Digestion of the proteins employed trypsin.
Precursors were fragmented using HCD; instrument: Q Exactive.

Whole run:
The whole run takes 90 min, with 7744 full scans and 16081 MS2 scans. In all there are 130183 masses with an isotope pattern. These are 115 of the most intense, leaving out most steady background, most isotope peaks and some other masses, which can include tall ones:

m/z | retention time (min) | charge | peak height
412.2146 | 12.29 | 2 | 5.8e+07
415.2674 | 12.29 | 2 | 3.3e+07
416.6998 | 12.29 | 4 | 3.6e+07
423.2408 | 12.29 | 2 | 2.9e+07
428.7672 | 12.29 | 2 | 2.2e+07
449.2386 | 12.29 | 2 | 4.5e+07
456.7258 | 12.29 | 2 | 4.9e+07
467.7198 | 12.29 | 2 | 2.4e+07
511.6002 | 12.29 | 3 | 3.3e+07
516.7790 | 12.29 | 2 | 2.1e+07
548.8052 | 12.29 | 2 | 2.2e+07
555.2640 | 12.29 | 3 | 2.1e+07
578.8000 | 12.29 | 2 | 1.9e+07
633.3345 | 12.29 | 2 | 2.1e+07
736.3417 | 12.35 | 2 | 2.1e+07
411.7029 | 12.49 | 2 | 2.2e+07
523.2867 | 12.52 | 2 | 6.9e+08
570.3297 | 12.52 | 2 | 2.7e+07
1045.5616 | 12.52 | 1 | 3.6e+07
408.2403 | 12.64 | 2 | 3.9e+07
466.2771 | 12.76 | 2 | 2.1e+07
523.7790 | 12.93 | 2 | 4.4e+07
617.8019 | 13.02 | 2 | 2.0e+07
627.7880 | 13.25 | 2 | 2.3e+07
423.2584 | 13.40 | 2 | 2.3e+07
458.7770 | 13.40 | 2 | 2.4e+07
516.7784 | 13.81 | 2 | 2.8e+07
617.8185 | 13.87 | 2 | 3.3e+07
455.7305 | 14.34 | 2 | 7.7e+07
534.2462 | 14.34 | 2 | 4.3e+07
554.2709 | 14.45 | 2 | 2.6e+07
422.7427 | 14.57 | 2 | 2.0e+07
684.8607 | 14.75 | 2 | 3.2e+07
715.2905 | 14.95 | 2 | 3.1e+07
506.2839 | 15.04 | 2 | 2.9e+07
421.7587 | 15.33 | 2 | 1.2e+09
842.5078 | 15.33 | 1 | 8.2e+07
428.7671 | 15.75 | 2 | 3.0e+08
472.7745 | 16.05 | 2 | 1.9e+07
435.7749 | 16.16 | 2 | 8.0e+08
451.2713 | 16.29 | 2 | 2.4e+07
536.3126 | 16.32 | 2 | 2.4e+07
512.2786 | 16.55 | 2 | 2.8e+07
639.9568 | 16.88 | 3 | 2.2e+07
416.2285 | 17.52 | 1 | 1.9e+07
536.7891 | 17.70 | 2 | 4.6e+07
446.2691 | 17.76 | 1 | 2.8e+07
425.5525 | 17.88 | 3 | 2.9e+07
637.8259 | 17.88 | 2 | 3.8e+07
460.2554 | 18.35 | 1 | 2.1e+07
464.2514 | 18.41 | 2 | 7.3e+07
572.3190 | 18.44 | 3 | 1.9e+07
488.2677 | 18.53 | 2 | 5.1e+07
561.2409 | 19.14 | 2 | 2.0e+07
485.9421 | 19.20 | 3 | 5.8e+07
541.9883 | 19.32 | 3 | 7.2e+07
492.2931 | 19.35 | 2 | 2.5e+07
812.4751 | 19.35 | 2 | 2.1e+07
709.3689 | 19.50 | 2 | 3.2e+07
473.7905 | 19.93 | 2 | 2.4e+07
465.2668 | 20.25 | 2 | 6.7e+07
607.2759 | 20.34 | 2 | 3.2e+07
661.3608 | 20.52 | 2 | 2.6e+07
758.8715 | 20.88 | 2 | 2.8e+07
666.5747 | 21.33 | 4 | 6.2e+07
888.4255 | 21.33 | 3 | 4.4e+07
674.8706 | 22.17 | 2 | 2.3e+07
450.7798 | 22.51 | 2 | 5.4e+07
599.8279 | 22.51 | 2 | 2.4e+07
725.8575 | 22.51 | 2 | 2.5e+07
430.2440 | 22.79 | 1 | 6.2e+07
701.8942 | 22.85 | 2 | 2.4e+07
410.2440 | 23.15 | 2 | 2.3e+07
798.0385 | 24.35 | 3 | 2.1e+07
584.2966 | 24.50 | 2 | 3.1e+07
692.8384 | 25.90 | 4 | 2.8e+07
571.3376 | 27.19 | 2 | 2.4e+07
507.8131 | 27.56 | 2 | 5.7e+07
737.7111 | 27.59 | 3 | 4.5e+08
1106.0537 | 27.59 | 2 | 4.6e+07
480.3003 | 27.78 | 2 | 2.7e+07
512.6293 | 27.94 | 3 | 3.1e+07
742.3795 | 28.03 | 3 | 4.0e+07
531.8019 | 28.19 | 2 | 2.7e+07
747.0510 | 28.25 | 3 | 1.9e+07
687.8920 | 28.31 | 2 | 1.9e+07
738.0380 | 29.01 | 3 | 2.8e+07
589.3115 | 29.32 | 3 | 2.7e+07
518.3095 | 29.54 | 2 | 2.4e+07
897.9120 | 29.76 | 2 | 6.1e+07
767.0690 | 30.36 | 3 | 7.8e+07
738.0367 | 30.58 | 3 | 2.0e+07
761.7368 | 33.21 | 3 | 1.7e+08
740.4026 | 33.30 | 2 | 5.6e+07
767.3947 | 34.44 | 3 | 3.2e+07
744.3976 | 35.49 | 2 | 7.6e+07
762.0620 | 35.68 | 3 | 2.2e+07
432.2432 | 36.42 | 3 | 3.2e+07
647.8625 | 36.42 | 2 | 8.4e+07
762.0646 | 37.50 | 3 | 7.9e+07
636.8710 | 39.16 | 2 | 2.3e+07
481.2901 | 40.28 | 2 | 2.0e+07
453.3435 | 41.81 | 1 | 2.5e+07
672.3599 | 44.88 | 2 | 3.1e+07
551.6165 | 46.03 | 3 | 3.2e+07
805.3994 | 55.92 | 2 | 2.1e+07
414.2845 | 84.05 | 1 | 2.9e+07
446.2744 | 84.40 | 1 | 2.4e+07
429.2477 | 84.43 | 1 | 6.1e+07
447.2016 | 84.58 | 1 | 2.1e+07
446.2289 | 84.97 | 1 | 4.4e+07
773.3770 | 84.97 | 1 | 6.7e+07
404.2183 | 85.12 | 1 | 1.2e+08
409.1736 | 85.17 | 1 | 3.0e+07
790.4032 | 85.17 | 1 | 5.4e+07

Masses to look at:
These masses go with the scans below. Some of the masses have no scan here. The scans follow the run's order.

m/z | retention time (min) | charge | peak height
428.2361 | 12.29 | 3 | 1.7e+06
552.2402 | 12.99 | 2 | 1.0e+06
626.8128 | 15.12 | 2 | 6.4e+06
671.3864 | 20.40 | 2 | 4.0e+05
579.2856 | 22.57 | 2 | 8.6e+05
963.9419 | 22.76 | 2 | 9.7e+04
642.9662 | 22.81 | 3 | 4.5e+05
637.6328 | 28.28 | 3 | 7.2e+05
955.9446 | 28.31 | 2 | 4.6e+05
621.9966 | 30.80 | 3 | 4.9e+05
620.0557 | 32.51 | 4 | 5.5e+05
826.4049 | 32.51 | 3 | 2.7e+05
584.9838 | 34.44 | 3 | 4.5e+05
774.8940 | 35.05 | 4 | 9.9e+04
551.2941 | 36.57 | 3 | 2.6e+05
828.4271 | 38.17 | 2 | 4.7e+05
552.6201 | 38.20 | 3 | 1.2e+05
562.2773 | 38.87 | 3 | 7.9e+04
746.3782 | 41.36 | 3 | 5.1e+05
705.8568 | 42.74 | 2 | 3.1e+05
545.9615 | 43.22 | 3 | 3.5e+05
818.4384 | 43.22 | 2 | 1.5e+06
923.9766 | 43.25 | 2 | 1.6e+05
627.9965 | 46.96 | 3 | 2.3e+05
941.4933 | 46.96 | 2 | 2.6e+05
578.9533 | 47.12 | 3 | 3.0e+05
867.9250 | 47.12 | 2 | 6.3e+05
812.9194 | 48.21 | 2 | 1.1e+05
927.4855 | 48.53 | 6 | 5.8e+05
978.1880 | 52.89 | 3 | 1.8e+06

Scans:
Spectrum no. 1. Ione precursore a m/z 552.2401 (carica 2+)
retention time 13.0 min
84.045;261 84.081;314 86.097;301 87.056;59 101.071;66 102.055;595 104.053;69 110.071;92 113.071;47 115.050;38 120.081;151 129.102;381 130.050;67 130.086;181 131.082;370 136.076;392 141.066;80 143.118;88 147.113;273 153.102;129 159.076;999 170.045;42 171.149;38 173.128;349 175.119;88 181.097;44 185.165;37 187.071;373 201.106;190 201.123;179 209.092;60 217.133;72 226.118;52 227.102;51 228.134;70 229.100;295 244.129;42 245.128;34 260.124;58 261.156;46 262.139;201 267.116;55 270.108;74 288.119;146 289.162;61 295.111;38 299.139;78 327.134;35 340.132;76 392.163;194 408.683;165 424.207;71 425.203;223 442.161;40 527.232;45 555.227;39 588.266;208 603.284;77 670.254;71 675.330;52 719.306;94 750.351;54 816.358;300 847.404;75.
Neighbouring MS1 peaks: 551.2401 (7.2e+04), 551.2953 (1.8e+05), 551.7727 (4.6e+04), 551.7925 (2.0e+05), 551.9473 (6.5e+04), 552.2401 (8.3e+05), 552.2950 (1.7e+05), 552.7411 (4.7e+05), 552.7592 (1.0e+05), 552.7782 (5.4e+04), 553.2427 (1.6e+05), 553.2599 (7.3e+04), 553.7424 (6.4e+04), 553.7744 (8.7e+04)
Top hit: TGEPMYYDK
Probability: 99%
Labelled peaks:
84.05  E-18 immonium
84.08  K-17 immonium
102.06  E immonium
104.05  M immonium
129.10  y1-18
130.09  y1-17
131.08  a2
136.08  Y immonium
141.07  b2-18
147.11  y1
159.08  b2
187.07  int. GE
201.11  int. PM-28
209.09  int. EP-18
227.10  int. EP
229.10  int. PM
244.13  y2-18
260.12  a3
262.14  y2
267.12  int. MY-28
270.11  b3-18
288.12  b3
295.11  int. MY
299.14  int. YY-28
327.13  int. YY
392.16  int. PMY
408.68  y6^2
425.20  y3
442.16  int. YYD
555.23  int. PMYY
588.27  y4
670.25  int. PMYYD
719.31  y5
816.36  y6

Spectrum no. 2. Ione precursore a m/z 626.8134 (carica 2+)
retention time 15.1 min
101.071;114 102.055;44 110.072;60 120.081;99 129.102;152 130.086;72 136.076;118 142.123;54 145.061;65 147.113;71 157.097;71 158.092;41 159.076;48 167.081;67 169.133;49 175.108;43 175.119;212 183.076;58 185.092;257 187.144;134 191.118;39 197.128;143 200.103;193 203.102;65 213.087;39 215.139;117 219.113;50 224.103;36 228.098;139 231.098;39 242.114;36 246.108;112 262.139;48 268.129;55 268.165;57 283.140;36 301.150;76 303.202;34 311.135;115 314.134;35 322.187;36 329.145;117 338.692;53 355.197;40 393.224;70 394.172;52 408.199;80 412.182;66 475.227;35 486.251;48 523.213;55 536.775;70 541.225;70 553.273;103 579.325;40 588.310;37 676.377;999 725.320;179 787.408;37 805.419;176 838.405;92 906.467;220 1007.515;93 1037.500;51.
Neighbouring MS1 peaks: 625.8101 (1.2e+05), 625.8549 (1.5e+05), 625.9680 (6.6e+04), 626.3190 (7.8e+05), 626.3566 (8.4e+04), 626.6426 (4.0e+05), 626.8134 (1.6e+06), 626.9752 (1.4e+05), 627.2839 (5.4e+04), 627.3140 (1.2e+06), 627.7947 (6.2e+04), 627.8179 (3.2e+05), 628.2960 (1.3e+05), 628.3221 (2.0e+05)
Top hit: SGTTTEPSVAFR
Probability: 99%
Labelled peaks:
102.06  E immonium
120.08  F immonium
145.06  b2
157.10  int. PS-28
158.09  y1-17
159.08  int. GT
167.08  int. PS-18
175.11  int. TT-28
175.12  y1
185.09  int. PS
191.12  int. AF-28
203.10  int. TT
213.09  int. TE-18
219.11  int. AF
228.10  b3-18
231.10  int. TE
246.11  b3
314.13  int. EPS
322.19  y2
329.15  b4-18
338.69  y6^2
355.20  int. PSVA
393.22  y3
579.33  y5
676.38  y6
787.41  y7-18
805.42  y7
906.47  y8
1007.52  y9

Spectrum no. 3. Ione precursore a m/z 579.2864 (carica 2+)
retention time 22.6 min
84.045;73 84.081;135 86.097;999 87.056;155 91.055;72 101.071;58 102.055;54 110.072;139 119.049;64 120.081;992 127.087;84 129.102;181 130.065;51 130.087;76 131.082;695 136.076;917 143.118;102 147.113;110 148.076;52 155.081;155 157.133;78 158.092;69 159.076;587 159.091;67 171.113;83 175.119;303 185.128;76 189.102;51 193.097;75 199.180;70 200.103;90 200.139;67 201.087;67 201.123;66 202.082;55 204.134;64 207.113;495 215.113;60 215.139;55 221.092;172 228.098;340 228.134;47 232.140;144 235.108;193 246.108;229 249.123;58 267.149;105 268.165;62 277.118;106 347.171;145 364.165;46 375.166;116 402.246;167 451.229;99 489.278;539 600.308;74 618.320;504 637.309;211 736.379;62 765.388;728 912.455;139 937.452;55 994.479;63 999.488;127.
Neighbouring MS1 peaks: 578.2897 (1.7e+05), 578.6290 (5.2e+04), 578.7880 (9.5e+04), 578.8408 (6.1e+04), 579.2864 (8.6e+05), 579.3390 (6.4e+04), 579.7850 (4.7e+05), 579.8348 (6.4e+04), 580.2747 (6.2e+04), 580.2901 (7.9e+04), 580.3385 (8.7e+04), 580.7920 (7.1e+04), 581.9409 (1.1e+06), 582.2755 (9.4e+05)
Top hit: SASFFESGIGR
Probability: 99%
Labelled peaks:
84.05  E-18 immonium
86.10  L/I immonium
102.06  E immonium
120.08  F immonium
131.08  a2
143.12  int. GI-28
158.09  y1-17
159.08  b2
171.11  int. GI
175.12  y1
207.11  int. SF-28
215.11  y2-17
228.10  b3-18
228.13  int. GIG
232.14  y2
235.11  int. SF
246.11  b3
249.12  int. FE-28
277.12  int. FE
375.17  b4-18
402.25  y4
489.28  y5
600.31  y6-18
618.32  y6
765.39  y7
912.46  y8
999.49  y9

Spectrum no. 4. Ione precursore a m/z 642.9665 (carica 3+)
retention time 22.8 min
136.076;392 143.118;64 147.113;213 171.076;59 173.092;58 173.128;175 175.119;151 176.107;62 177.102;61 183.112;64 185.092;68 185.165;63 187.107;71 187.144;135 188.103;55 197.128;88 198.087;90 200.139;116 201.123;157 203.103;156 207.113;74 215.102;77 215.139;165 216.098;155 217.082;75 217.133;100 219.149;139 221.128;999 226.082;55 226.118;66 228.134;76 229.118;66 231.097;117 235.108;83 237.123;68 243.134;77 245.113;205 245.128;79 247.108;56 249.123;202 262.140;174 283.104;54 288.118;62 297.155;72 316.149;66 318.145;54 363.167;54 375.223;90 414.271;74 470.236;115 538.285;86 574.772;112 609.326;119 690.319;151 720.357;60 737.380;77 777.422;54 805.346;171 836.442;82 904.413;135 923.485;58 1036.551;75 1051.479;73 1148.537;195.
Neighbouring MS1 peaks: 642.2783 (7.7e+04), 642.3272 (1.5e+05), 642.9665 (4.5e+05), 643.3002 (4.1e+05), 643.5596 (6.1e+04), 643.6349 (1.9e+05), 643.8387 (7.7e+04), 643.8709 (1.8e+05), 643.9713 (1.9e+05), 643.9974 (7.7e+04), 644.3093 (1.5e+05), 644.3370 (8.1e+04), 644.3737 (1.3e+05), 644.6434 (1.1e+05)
Top hit: TEGVM[Oxidation]QNEADVQAYLDK
Probability: 99%
Labelled peaks:
136.08  Y immonium
147.11  y1
203.10  a2
231.10  b2
245.11  y2-17
262.14  y2
288.12  b3
363.17  int. QAY
375.22  y3
538.29  y4
609.33  y5
720.36  y6-17
737.38  y6
836.44  y7
904.41  y16-18^2

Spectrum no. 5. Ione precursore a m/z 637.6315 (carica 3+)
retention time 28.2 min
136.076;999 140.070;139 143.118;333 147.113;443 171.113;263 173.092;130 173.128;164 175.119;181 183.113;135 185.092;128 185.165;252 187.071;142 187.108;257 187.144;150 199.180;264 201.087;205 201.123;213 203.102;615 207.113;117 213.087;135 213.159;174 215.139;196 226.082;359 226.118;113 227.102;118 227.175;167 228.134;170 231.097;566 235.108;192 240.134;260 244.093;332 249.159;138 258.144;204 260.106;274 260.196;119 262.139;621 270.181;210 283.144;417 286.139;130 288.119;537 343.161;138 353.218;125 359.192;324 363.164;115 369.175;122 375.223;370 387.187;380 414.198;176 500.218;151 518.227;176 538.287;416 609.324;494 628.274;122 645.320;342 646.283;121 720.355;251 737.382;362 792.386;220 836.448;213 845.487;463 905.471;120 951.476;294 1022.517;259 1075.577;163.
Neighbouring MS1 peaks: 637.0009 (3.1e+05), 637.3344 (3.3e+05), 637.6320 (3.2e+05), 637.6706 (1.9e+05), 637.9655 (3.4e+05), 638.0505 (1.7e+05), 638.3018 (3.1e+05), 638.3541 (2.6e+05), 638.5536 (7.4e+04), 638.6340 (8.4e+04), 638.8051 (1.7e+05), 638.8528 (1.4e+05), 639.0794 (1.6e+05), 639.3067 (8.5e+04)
Relative to scan 4, the neutral mass is about 16.01 Da lighter. Recurring here: scan 4's b3, y1, y2, y3, y4, y5, y6 and y7.
Top hit: TEGVMQNEADVQAYLDK
Probability: 99%
Labelled peaks:
136.08  Y immonium
147.11  y1
173.09  int. EA-28
187.07  int. EG
201.09  int. EA
203.10  a2
207.11  int. AY-28
213.09  b2-18
226.08  int. NE-18
228.13  int. VQ
231.10  b2
235.11  int. AY
244.09  int. NE
260.11  int. MQ
262.14  y2
286.14  int. EGV
288.12  b3
343.16  int. DVQ
359.19  a4
363.16  int. QAY
369.18  b4-18
375.22  y3
387.19  b4
414.20  int. ADVQ
500.22  b5-18
518.23  b5
538.29  y4
609.32  y5
628.27  b6-18
646.28  b6
720.36  y6-17
737.38  y6
836.45  y7
951.48  y8
1022.52  y9

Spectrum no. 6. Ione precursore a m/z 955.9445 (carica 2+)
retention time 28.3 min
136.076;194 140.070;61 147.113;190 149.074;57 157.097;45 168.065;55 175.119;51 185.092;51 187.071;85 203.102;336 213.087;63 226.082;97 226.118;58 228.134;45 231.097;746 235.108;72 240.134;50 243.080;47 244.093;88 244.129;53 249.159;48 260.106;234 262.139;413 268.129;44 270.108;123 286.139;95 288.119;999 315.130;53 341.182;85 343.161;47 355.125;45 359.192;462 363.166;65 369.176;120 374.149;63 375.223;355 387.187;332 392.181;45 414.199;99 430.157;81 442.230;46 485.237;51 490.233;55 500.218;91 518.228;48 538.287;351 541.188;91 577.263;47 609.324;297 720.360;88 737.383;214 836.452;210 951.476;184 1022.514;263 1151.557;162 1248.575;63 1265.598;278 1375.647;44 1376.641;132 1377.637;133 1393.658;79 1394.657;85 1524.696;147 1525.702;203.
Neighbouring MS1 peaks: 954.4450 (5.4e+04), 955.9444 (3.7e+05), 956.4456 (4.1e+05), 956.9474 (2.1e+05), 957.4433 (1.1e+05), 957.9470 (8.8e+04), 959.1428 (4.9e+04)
Same neutral mass as scan 5, at another charge and at about the same time. Shared peaks include scan 5's y2, y3, y4, y5, y6, y7, y8 and y9.
Top hit: TEGVMQNEADVQAYLDK
Probability: 99%
Labelled peaks:
136.08  Y immonium
147.11  y1
157.10  int. GV
187.07  int. EG
203.10  a2
213.09  b2-18
226.08  int. NE-18
228.13  int. VQ
231.10  b2
235.11  int. AY
244.09  int. NE
244.13  y2-18
260.11  int. MQ
262.14  y2
268.13  int. EGV-18
270.11  b3-18
286.14  int. EGV
288.12  b3
315.13  int. NEA
343.16  int. DVQ
359.19  a4
363.17  int. QAY
369.18  b4-18
374.15  int. MQN
375.22  y3
387.19  b4
392.18  int. YLD
414.20  int. ADVQ
430.16  int. NEAD
490.23  a5
500.22  b5-18
518.23  b5
538.29  y4
609.32  y5
720.36  y6-17
737.38  y6
836.45  y7
951.48  y8
1022.51  y9
1151.56  y10
1248.58  y11-17
1265.60  y11
1375.65  y12-18
1376.64  y12-17
1377.64  y12-17 iso1
1393.66  y12
1394.66  y12 iso1
1524.70  y13
1525.70  y13 iso1

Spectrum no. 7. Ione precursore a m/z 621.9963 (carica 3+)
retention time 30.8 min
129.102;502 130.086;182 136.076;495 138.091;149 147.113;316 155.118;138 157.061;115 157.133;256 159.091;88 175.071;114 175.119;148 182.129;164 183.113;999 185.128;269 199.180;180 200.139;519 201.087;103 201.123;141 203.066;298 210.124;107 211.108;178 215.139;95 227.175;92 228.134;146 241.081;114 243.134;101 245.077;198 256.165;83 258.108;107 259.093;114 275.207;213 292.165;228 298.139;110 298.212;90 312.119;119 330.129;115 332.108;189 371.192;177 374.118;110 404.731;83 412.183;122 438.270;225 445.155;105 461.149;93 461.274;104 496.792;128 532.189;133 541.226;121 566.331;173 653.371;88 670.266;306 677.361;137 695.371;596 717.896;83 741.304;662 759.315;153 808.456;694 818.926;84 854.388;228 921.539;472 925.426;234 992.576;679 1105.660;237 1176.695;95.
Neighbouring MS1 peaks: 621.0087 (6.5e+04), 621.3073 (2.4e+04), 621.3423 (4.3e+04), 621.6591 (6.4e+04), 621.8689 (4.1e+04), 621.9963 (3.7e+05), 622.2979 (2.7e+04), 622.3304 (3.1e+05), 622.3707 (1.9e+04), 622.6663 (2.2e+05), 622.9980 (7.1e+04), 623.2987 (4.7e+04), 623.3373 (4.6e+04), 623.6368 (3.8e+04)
Top hit: QVSDEEALALIEQYKK
Probability: 99%
Labelled peaks:
129.10  y1-18
130.09  y1-17
136.08  Y immonium
147.11  y1
157.13  int. AL-28
175.07  int. SD-28
185.13  int. AL
199.18  int. LI-28
200.14  a2
201.09  int. EA
203.07  int. SD
210.12  b2-18
211.11  b2-17
215.14  int. IE-28
227.18  int. LI
228.13  b2
241.08  int. EE-18
243.13  int. IE
245.08  int. DE
256.17  int. ALA
258.11  int. EQ
259.09  int. EE
275.21  y2
292.17  int. YK
298.14  b3-17
298.21  int. LAL
312.12  int. EEA-18
330.13  int. EEA
332.11  int. SDE
371.19  int. IEQ
374.12  int. DEE
404.73  y6^2
412.18  b4-18
438.27  y3
445.16  int. DEEA
461.15  int. SDEE
461.27  y7^2
496.79  y8^2
541.23  b5-18
566.33  y4
653.37  y11^2
670.27  b6-18
677.36  y5-18
695.37  y5
717.90  y12^2
741.30  b7-18
759.32  b7
808.46  y6
818.93  y14^2
854.39  b8-18
921.54  y7
925.43  b9-18
992.58  y8
1105.66  y9
1176.70  y10

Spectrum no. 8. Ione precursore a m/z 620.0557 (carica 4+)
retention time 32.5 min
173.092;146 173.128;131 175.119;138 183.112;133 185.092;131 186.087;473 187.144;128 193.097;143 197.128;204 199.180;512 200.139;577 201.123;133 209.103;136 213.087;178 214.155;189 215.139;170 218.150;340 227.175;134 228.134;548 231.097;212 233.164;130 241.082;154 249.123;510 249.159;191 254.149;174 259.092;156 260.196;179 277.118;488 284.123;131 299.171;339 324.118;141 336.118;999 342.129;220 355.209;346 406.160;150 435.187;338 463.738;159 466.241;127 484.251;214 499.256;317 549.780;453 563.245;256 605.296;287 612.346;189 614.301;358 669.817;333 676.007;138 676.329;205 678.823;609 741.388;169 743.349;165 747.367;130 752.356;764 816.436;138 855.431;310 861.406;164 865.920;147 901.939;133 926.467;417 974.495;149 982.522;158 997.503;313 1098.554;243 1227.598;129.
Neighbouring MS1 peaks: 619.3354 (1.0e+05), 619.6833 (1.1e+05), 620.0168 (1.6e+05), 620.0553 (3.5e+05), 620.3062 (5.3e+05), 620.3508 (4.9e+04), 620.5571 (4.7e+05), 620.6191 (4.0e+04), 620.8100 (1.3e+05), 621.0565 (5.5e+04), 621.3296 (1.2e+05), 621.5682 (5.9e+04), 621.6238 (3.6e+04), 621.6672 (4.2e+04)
Top hit: DGYVQIANIFEETAANEKEHAK
Probability: 99%
Labelled peaks:
173.09  int. TA
186.09  int. AN
200.14  y2-18
201.12  y2-17
209.10  int. HA
213.09  int. ET-18
218.15  y2
228.13  int. VQ
231.10  int. ET
241.08  int. EE-18
249.12  int. FE-28
259.09  int. EE
277.12  int. FE
299.17  int. IAN
336.12  b3
355.21  y3
406.16  int. FEE
435.19  b4
463.74  y8^2
466.24  y4-18
484.25  y4
499.26  y9^2
549.78  y10^2
563.25  b5
605.30  y11-18^2
612.35  y5
614.30  y11^2
669.82  y12-18^2
676.33  b6
678.82  y12^2
741.39  y6
743.35  y13-18^2
747.37  b7
752.36  y13^2
855.43  y7
861.41  b8
865.92  y15^2
926.47  y8
974.50  b9
997.50  y9
1098.55  y10
1227.60  y11

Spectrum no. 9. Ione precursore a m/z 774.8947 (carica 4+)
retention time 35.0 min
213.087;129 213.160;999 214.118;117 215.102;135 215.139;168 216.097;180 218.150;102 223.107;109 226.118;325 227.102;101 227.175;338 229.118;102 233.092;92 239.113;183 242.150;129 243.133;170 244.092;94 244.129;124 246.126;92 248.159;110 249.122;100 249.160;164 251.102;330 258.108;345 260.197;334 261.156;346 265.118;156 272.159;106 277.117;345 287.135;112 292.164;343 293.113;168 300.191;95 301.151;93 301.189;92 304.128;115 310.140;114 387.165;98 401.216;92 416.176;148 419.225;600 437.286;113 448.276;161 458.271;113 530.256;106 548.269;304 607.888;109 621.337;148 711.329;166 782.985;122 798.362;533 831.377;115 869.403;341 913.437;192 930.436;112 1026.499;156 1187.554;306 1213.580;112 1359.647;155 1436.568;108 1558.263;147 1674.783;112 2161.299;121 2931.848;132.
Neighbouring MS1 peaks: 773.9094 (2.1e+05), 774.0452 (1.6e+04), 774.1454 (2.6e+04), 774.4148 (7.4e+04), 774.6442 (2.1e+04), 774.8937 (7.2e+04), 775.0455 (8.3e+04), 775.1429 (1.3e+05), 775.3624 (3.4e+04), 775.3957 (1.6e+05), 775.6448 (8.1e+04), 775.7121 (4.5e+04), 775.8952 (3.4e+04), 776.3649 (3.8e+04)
Top hit: no confident match

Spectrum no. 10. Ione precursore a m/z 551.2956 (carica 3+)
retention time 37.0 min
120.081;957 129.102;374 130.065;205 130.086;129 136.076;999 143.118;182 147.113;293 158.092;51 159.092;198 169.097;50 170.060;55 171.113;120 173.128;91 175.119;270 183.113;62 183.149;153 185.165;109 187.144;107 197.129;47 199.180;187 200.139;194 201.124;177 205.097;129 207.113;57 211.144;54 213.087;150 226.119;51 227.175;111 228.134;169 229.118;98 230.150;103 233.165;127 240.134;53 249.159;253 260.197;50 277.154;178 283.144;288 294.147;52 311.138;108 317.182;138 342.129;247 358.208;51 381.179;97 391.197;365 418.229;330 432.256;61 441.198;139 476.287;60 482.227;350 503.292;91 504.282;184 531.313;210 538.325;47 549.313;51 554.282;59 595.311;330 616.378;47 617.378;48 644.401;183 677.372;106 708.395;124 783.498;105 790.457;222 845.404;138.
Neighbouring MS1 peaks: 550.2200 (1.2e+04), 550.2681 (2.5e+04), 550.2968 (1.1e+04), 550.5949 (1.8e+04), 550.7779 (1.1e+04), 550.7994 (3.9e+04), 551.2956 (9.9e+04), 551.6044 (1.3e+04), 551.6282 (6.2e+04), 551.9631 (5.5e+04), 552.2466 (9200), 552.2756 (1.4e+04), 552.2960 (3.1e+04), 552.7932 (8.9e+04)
Top hit: YLNIPDEVLITSM[Oxidation]K
Probability: 99%
Labelled peaks:
129.10  y1-18
130.09  y1-17
136.08  Y immonium
147.11  y1
230.15  y2-64
249.16  a2
277.15  b2
294.15  y2
317.18  y3-64
342.13  int. PDE
381.18  y3
391.20  b3
418.23  y4-64
441.20  int. PDEV
476.29  a4
482.23  y4
504.28  b4
531.31  y5-64
554.28  int. PDEVL
595.31  y5
644.40  y6-64
708.40  y6
845.40  b7

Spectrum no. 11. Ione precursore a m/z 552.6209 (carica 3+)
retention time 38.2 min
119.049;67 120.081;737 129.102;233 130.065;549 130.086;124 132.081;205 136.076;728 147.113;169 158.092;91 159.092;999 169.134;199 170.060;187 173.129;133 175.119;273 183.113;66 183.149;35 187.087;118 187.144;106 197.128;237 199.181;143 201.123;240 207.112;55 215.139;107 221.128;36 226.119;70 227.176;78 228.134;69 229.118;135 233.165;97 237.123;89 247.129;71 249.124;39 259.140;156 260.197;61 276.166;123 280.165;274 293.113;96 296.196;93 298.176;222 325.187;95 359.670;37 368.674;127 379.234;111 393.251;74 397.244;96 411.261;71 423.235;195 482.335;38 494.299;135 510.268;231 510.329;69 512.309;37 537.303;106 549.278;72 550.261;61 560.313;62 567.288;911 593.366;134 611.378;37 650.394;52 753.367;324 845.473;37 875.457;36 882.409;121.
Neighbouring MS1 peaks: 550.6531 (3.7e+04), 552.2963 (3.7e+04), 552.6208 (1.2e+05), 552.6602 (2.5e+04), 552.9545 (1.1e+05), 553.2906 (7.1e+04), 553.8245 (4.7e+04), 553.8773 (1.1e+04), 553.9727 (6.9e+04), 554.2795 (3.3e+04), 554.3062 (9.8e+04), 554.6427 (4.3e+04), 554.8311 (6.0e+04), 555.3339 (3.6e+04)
Top hit: VPVTITYEWGSFTR
Probability: 99%
Labelled peaks:
120.08  F immonium
136.08  Y immonium
158.09  y1-17
159.09  W immonium
169.13  a2
173.13  int. VT-28
175.12  y1
183.11  int. VT-18
187.14  int. TI-28
197.13  b2
201.12  int. VT
215.14  int. TI
221.13  int. FT-28
249.12  int. FT
259.14  y2-17
276.17  y2
280.17  int. PVT-18
293.11  int. YE
296.20  b3
298.18  int. PVT
368.67  y6-17^2
379.23  b4-18
397.24  b4
411.26  int. PVTI
423.24  y3
482.34  a5
510.27  y4
510.33  b5
512.31  int. PVTIT
549.28  y5-18
550.26  y5-17
567.29  y5
593.37  b6-18
611.38  b6
753.37  y6
882.41  y7

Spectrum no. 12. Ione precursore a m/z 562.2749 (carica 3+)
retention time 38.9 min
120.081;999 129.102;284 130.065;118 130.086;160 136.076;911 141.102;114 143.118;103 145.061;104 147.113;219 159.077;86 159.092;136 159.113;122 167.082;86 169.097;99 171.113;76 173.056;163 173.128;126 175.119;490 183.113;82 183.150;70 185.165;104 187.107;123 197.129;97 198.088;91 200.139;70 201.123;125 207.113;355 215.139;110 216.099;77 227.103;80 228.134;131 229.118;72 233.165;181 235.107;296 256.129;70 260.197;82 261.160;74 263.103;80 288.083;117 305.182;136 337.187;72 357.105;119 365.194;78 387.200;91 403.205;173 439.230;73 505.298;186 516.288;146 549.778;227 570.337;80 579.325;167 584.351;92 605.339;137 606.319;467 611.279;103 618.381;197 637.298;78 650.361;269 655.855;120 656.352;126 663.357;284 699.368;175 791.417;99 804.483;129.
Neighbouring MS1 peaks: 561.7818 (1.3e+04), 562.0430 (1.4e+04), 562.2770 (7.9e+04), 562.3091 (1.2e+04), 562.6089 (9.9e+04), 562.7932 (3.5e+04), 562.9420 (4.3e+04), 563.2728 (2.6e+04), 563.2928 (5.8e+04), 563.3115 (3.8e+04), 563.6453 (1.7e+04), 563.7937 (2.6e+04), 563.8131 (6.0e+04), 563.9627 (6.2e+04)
Top hit: DGDSVIFFNFRPDR
Probability: 98%
Labelled peaks:
120.08  F immonium
145.06  a2
173.06  b2
175.12  y1
288.08  b3
357.11  b4-18
387.20  y3
549.78  y8^2
606.32  y9^2
655.86  y10^2
656.35  y10^2 iso1
699.37  y11^2

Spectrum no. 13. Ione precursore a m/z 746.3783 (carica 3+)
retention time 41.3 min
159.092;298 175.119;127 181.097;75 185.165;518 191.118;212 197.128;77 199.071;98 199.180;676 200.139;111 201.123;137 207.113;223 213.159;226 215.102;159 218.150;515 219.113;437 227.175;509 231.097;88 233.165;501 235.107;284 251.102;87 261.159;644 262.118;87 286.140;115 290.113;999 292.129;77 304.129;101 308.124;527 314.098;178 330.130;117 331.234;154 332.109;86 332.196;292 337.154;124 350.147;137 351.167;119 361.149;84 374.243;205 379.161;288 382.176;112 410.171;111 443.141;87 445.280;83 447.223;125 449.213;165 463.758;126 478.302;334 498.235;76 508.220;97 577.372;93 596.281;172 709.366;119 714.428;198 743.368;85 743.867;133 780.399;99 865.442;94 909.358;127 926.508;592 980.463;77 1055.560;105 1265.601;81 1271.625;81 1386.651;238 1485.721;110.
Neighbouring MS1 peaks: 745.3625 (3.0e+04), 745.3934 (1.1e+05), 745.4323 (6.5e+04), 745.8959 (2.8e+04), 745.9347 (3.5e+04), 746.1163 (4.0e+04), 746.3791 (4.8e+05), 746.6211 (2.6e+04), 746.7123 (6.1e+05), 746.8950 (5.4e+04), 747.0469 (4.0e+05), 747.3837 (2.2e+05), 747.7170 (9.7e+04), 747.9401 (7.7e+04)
Top hit: GSYAFLLVDN[Deamidated]TEPDHVFIAK
Probability: 95%
Labelled peaks:
200.14  y2-18
201.12  y2-17
218.15  y2
290.11  b3-18
308.12  b3
314.10  int. DN[Deamidated]T-18
330.13  int. VDN[Deamidated]
331.23  y3
332.11  int. DN[Deamidated]T
332.20  int. AFL
350.15  int. PDH
351.17  a4
361.15  b4-18
374.24  int. FLL
379.16  b4
382.18  int. YAF
445.28  int. AFLL
449.21  int. PDHV
463.76  y8^2
478.30  y4
508.22  b5-18
577.37  y5
596.28  int. PDHVF
709.37  int. PDHVFI
714.43  y6
743.37  y13^2
743.87  y13^2 iso1
926.51  y8
1055.56  y9
1271.63  y11
1386.65  y12
1485.72  y13

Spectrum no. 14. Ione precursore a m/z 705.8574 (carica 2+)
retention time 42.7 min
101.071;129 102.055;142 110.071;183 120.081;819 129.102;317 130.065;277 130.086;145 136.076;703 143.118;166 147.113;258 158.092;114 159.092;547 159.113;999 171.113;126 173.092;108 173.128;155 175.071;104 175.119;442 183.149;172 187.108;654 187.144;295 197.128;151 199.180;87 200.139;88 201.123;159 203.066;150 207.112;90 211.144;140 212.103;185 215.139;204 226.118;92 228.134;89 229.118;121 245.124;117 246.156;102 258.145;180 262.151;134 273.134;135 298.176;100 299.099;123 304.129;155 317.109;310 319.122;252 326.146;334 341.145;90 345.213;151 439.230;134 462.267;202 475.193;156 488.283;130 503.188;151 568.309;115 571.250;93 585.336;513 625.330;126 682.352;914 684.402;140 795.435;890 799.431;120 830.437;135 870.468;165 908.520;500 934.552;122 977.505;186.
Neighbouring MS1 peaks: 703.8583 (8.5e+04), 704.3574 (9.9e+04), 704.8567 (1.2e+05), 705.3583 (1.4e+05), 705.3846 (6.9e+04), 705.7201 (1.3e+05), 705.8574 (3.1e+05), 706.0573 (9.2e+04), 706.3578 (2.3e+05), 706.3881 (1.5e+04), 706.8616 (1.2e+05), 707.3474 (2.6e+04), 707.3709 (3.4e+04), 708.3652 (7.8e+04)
Top hit: DSNWLLGYSISR
Probability: 99%
Labelled peaks:
136.08  Y immonium
158.09  y1-17
159.09  W immonium
175.07  a2
175.12  y1
203.07  b2
245.12  y2-17
262.15  y2
299.10  b3-18
317.11  b3
462.27  y4
475.19  a4
503.19  b4
625.33  y5
682.35  y6
795.44  y7
908.52  y8

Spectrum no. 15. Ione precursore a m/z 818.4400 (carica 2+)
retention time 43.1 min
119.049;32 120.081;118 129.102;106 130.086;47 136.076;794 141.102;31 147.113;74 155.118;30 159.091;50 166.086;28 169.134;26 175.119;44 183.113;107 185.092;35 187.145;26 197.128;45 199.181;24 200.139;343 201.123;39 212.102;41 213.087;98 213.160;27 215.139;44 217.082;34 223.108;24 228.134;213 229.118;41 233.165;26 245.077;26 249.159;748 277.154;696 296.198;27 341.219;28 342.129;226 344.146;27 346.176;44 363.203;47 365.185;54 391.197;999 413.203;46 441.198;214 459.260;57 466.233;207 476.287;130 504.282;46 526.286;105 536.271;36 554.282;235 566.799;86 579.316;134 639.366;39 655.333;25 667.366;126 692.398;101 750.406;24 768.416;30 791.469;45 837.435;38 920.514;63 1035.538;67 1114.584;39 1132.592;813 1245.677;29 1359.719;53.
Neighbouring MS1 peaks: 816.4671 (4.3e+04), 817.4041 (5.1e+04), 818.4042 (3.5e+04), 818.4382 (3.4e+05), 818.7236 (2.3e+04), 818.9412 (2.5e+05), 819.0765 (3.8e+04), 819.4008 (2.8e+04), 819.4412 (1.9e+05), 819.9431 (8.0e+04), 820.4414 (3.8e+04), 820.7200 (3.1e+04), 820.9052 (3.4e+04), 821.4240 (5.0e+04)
Compared with scan 10, this peptide measures about 16.00 Da lighter. Shared peaks include scan 10's b2, b3, b4 and y1. Shifted by that mass: scan 10's y3 to 365.19, y4 to 466.23, y5 to 579.32, y6 to 692.40.
Top hit: YLNIPDEVLITSMK
Probability: 99%
Labelled peaks:
129.10  y1-18
130.09  y1-17
136.08  Y immonium
147.11  y1
185.09  int. PD-28
187.15  int. IT-28
197.13  int. IT-18
200.14  int. LN-28
201.12  int. EV-28
213.09  int. PD
213.16  int. VL
215.14  int. IT
217.08  int. DE-28
228.13  int. LN
229.12  int. EV
245.08  int. DE
249.16  a2
277.15  b2
341.22  int. LNI
342.13  int. PDE
344.15  int. DEV
363.20  a3
365.19  y3
391.20  b3
441.20  int. PDEV
466.23  y4
476.29  a4
504.28  b4
554.28  int. PDEVL
566.80  y10^2
579.32  y5
667.37  int. PDEVLI
692.40  y6
791.47  y7
920.51  y8
1035.54  y9
1114.58  y10-18
1132.59  y10
1245.68  y11
1359.72  y12

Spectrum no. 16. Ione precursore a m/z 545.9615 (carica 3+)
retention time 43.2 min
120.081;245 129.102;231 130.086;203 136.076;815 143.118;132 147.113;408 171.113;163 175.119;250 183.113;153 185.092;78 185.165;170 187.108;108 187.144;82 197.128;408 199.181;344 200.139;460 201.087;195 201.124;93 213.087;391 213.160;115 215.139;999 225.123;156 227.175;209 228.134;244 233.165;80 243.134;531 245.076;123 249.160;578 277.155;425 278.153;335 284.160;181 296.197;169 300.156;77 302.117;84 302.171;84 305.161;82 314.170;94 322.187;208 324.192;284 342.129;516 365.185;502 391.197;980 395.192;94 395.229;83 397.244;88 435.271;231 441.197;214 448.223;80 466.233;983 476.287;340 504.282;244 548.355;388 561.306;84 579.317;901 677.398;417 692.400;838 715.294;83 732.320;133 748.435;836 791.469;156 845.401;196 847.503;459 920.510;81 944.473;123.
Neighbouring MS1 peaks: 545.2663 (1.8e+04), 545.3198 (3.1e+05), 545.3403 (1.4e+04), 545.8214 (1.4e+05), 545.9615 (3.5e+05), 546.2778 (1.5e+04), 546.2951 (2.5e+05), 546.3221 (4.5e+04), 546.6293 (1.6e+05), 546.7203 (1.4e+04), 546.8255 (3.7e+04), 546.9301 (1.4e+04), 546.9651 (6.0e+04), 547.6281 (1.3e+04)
The same neutral mass as scan 15, in a different charge state and at about the same time. Recurring here: that scan's b4, y1, y3, y4, y5, y6, y7 and y8.
Top hit: YLNIPDEVLITSMK
Probability: 99%
Labelled peaks:
129.10  y1-18
130.09  y1-17
136.08  Y immonium
147.11  y1
185.09  int. PD-28
185.17  int. VL-28
187.14  int. IT-28
197.13  int. IT-18
199.18  int. LI-28
200.14  int. LN-28
213.09  int. PD
213.16  int. VL
215.14  int. IT
227.18  int. LI
228.13  int. LN
245.08  int. DE
249.16  a2
277.16  b2
278.15  y2
284.16  int. ITS-18
302.17  int. ITS
342.13  int. PDE
365.19  y3
391.20  b3
441.20  int. PDEV
448.22  y4-18
466.23  y4
476.29  a4
504.28  b4
561.31  y5-18
579.32  y5
692.40  y6
791.47  y7
845.40  b7
920.51  y8
944.47  b8

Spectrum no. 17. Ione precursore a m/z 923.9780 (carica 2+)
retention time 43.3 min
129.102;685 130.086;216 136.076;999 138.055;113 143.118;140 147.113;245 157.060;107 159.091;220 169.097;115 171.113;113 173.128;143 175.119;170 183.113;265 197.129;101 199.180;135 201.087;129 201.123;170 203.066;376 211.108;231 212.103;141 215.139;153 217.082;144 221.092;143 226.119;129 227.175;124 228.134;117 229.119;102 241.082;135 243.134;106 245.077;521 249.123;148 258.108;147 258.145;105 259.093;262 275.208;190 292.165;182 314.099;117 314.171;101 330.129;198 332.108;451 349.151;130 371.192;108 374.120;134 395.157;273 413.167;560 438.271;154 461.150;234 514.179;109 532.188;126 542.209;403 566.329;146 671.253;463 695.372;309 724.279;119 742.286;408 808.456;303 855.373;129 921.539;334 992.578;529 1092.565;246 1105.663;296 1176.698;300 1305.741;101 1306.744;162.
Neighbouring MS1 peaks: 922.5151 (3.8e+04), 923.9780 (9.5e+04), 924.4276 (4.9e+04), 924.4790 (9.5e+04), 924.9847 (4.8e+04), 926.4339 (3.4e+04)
Relative to scan 7, the neutral mass is about 17.03 Da lighter. Shared peaks include that scan's y3, y4, y5, y6, y7, y8, y9 and y10. Shifted by that mass: that scan's b2 to 211.11, b7 to 742.29.
Top hit: [Gln->pyro-Glu]-QVSDEEALALIEQYKK
Probability: 99%
Labelled peaks:
129.10  y1-18
130.09  y1-17
136.08  Y immonium
147.11  y1
183.11  a2
199.18  int. LI-28
201.09  int. EA
203.07  int. SD
211.11  b2
215.14  int. IE-28
217.08  int. DE-28
227.18  int. LI
241.08  int. EE-18
243.13  int. IE
245.08  int. DE
258.11  int. EQ
259.09  int. EE
275.21  y2
292.17  int. YK
314.10  int. SDE-18
314.17  int. EAL
330.13  int. EEA
332.11  int. SDE
371.19  int. IEQ
374.12  int. DEE
395.16  b4-18
413.17  b4
438.27  y3
461.15  int. SDEE
542.21  b5
566.33  y4
671.25  b6
695.37  y5
724.28  b7-18
742.29  b7
808.46  y6
855.37  b8
921.54  y7
992.58  y8
1105.66  y9
1176.70  y10
1305.74  y11

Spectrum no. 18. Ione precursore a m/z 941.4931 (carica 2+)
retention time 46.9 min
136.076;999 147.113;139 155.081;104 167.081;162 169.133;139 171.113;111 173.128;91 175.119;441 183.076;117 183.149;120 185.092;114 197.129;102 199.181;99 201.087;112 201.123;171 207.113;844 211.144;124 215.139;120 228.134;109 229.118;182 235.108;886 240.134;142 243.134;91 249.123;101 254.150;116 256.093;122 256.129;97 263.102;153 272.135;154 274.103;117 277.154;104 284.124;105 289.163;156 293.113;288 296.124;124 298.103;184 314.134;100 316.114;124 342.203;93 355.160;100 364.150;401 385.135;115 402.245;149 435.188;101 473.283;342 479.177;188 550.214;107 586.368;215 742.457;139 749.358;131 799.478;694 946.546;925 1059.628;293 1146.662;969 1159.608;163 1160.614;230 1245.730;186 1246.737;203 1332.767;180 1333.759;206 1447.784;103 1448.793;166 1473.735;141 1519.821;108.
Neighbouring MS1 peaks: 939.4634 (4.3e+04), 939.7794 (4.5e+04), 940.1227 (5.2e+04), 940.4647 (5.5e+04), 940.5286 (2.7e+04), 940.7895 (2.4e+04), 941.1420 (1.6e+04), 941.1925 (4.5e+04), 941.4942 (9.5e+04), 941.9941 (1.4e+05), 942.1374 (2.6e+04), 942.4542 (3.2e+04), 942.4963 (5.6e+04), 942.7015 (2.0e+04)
Top hit: AYEADSVSIFGGVIALNR
Probability: 99%
Labelled peaks:
136.08  Y immonium
173.13  int. SI-28
175.12  y1
183.08  int. EA-18
201.09  int. EA
201.12  int. SI
207.11  a2
228.13  int. LN
235.11  b2
256.09  int. ADS-18
272.14  y2-17
274.10  int. ADS
289.16  y2
293.11  int. YE
298.10  int. EAD-18
316.11  int. EAD
364.15  b3
402.25  y3
435.19  b4
473.28  y4
479.18  int. YEAD
550.21  b5
586.37  y5
742.46  y7
799.48  y8
946.55  y9
1059.63  y10
1146.66  y11
1245.73  y12
1246.74  y12 iso1
1332.77  y13
1447.78  y14
1448.79  y14 iso1

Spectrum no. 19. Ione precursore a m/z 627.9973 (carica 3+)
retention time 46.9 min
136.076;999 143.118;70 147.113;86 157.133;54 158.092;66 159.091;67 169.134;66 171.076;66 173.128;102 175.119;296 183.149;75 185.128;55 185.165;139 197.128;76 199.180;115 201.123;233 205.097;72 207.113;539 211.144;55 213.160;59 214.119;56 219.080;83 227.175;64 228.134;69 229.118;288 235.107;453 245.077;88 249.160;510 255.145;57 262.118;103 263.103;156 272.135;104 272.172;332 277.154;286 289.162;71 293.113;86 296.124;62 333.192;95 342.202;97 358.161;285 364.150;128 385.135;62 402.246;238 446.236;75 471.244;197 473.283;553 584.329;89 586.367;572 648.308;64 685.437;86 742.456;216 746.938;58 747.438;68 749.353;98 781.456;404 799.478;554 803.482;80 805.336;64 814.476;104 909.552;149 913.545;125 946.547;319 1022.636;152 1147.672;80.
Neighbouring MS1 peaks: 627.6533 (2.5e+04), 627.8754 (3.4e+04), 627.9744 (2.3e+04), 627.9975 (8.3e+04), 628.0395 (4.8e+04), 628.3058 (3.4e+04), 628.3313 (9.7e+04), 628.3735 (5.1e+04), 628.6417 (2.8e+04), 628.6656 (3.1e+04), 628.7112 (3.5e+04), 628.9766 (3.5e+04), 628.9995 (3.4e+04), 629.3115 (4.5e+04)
Same neutral mass as scan 18, at another charge and at about the same time. Shared peaks include scan 18's y1, y2, y3, y4, y5, y7, y8 and y9.
Top hit: AYEADSVSIFGGVIALNR
Probability: 99%
Labelled peaks:
136.08  Y immonium
157.13  int. IA-28
158.09  y1-17
173.13  int. SI-28
175.12  y1
185.13  int. IA
185.17  int. VI-28
201.12  int. SI
205.10  int. FG
207.11  a2
213.16  int. VI
214.12  int. GGV
228.13  int. LN
235.11  b2
262.12  int. FGG
272.14  y2-17
289.16  y2
293.11  int. YE
364.15  b3
402.25  y3
473.28  y4
586.37  y5
685.44  y6
742.46  y7
799.48  y8
805.34  b8-18
946.55  y9

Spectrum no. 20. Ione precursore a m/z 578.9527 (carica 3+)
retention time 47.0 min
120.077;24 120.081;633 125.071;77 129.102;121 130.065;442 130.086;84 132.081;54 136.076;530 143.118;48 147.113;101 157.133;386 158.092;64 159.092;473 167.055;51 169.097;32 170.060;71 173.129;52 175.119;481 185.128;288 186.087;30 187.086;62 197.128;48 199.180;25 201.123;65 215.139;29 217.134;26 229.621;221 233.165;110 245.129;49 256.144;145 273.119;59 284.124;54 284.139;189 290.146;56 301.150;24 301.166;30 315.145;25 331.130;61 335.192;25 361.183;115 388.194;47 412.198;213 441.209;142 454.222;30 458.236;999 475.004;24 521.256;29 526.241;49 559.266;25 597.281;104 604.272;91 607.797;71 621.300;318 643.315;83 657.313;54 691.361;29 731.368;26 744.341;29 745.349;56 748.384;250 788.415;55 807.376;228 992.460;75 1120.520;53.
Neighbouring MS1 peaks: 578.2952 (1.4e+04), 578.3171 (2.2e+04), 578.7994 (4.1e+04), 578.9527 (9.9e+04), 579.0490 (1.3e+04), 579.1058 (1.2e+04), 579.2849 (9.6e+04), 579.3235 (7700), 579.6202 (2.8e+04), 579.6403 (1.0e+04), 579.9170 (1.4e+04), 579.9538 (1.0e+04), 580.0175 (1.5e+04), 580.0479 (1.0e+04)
Top hit: AIFPWQNAWYPADR
Probability: 99%
Labelled peaks:
120.08  F immonium
136.08  Y immonium
157.13  a2
158.09  y1-17
159.09  W immonium
169.10  int. PA
175.12  y1
185.13  b2
186.09  int. NA
217.13  int. FP-28
229.62  y4^2
245.13  int. FP
256.14  int. PW-28
273.12  y2-17
284.12  int. PAD
284.14  int. PW
290.15  y2
315.15  int. WQ
361.18  y3
412.20  int. PWQ
441.21  y4-17
458.24  y4
526.24  int. PWQN
559.27  int. FPWQ
597.28  int. PWQNA
604.27  y5-17
621.30  y5
807.38  y6
992.46  y8
1120.52  y9

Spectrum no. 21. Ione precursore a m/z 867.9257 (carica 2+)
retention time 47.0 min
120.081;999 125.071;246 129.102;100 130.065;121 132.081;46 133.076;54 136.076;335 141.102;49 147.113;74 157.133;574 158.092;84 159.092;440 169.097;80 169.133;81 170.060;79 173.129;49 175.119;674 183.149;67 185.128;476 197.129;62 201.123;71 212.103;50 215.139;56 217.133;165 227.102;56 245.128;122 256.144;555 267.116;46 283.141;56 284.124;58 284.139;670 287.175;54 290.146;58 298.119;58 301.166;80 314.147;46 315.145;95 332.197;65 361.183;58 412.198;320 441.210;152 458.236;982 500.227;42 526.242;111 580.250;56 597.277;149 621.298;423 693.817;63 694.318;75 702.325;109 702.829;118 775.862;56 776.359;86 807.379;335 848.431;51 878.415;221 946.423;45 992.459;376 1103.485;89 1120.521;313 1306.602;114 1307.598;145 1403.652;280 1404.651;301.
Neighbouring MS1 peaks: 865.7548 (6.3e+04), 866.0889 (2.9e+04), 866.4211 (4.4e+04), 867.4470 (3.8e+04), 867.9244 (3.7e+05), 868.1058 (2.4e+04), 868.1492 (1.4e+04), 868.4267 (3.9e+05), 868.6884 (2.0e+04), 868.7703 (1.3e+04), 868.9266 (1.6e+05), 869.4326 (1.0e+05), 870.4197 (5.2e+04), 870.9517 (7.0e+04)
The same neutral mass as scan 20, at another charge and at about the same time. Recurring here: scan 20's y1, y2, y3, y4, y5, y6, y8 and y9.
Top hit: AIFPWQNAWYPADR
Probability: 99%
Labelled peaks:
120.08  F immonium
136.08  Y immonium
141.10  int. PA-28
157.13  a2
158.09  y1-17
159.09  W immonium
169.10  int. PA
175.12  y1
185.13  b2
217.13  int. FP-28
245.13  int. FP
256.14  int. PW-28
284.12  int. PAD
284.14  int. PW
290.15  y2
314.15  int. QNA
315.15  int. WQ
332.20  b3
361.18  y3
412.20  int. PWQ
441.21  y4-17
458.24  y4
500.23  int. WQNA
526.24  int. PWQN
597.28  int. PWQNA
621.30  y5
693.82  y11-17^2
694.32  y11-17^2 iso1
702.33  y11^2
702.83  y11^2 iso1
775.86  y12^2
776.36  y12^2 iso1
807.38  y6
878.42  y7
992.46  y8
1103.49  y9-17
1120.52  y9
1306.60  y10
1307.60  y10 iso1
1403.65  y11
1404.65  y11 iso1

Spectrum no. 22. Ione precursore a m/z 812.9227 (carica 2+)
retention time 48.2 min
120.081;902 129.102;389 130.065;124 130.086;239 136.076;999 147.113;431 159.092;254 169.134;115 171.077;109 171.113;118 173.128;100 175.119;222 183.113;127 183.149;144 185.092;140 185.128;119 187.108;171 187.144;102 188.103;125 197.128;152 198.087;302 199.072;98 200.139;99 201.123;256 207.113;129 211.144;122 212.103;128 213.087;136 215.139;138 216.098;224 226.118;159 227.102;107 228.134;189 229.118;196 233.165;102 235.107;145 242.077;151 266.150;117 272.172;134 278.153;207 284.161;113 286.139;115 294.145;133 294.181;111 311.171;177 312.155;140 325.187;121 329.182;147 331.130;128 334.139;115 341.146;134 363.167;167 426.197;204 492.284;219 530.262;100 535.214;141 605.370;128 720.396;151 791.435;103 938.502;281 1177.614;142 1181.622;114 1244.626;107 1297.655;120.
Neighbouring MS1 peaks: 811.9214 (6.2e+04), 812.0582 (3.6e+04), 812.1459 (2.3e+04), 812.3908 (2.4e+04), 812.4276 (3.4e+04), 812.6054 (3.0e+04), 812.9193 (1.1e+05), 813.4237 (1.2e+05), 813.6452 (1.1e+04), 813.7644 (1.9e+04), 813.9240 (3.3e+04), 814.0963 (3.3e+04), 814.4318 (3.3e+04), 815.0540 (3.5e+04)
Top hit: QSLN[Deamidated]GSVFADITLMK
Probability: 60%
Lower-ranked matches: QSLNGSVFADITLMK at M+1, probability 25%
The extra dalton could be deamidation or an isotope peak.
Labelled peaks under the best match:
120.08  F immonium
129.10  y1-18
130.09  y1-17
147.11  y1
188.10  a2
198.09  b2-18
199.07  b2-17
216.10  b2
278.15  y2
286.14  int. LN[Deamidated]G
311.17  b3-18
312.16  b3-17
329.18  b3
334.14  int. FAD
426.20  b4-18
492.28  y4
605.37  y5
720.40  y6
791.44  y7
938.50  y8
1181.62  y11

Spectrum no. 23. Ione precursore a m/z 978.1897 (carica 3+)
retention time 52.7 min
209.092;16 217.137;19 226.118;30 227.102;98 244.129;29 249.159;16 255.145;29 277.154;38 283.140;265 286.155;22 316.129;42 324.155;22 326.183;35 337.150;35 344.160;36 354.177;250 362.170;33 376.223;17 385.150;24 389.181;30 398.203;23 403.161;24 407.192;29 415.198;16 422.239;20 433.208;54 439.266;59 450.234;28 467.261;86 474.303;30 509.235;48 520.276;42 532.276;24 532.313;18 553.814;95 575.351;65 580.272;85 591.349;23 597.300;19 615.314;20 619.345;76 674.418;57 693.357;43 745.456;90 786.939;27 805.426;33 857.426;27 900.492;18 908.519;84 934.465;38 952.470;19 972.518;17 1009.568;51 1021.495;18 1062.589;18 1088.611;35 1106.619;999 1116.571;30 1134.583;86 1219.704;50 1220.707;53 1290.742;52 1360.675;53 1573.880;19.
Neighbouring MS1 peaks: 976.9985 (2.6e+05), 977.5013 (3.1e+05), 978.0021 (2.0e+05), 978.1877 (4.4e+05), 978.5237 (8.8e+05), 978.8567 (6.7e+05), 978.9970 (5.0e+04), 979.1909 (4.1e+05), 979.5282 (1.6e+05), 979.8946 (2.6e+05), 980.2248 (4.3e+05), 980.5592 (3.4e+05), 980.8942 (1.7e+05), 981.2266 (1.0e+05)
Top hit: DKYLVWESLPEPGQAIPTYAVTSVLR
Probability: 99%
Labelled peaks:
226.12  b2-18
227.10  b2-17
244.13  b2
249.16  int. YL-28
277.15  int. YL
283.14  int. PGQ
286.16  int. VW
316.13  int. WE
324.16  int. PEP
344.16  int. PTY-18
354.18  int. PGQA
362.17  int. PTY
376.22  int. YLV
385.15  int. WES-18
389.18  b3-18
403.16  int. WES
407.19  b3
415.20  int. VWE
433.21  int. PTYA
467.26  int. PGQAI
474.30  y4
509.24  int. PEPGQ
520.28  b4
532.28  int. PTYAV
553.81  y10^2
575.35  y5
580.27  int. PEPGQA
591.35  a5
619.35  b5
674.42  y6
745.46  y7
786.94  y15^2
805.43  b6
857.43  b15^2
908.52  y8
934.47  b7
972.52  parent-17^3
1009.57  y9
1021.50  b8
1088.61  y10-18
1106.62  y10
1116.57  b9-18
1134.58  b9
1219.70  y11
1220.71  y11 iso1
1290.74  y12
1360.68  b11

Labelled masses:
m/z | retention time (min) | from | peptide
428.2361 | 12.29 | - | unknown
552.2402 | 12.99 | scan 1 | TGEPMYYDK
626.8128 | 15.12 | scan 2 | SGTTTEPSVAFR
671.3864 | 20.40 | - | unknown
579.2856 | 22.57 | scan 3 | SASFFESGIGR
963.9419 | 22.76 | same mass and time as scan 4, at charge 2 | TEGVM[Oxidation]QNEADVQAYLDK
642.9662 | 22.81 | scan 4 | TEGVM[Oxidation]QNEADVQAYLDK
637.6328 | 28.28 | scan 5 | TEGVMQNEADVQAYLDK
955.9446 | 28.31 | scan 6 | TEGVMQNEADVQAYLDK
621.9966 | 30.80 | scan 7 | QVSDEEALALIEQYKK
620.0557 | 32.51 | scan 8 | DGYVQIANIFEETAANEKEHAK
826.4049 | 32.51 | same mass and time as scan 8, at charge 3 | DGYVQIANIFEETAANEKEHAK
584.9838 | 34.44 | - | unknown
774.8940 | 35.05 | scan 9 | unknown
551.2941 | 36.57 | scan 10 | YLNIPDEVLITSM[Oxidation]K
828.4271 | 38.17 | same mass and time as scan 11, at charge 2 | VPVTITYEWGSFTR
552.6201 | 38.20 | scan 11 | VPVTITYEWGSFTR
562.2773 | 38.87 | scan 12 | DGDSVIFFNFRPDR
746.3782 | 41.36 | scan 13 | GSYAFLLVDN[Deamidated]TEPDHVFIAK
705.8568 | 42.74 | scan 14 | DSNWLLGYSISR
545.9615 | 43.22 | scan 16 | YLNIPDEVLITSMK
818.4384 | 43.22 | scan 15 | YLNIPDEVLITSMK
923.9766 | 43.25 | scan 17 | [Gln->pyro-Glu]-QVSDEEALALIEQYKK
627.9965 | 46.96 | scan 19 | AYEADSVSIFGGVIALNR
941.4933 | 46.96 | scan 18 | AYEADSVSIFGGVIALNR
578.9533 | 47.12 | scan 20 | AIFPWQNAWYPADR
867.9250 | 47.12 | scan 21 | AIFPWQNAWYPADR
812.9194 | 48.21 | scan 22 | QSLN[Deamidated]GSVFADITLMK (uncertain)
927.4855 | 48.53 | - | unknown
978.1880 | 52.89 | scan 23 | DKYLVWESLPEPGQAIPTYAVTSVLR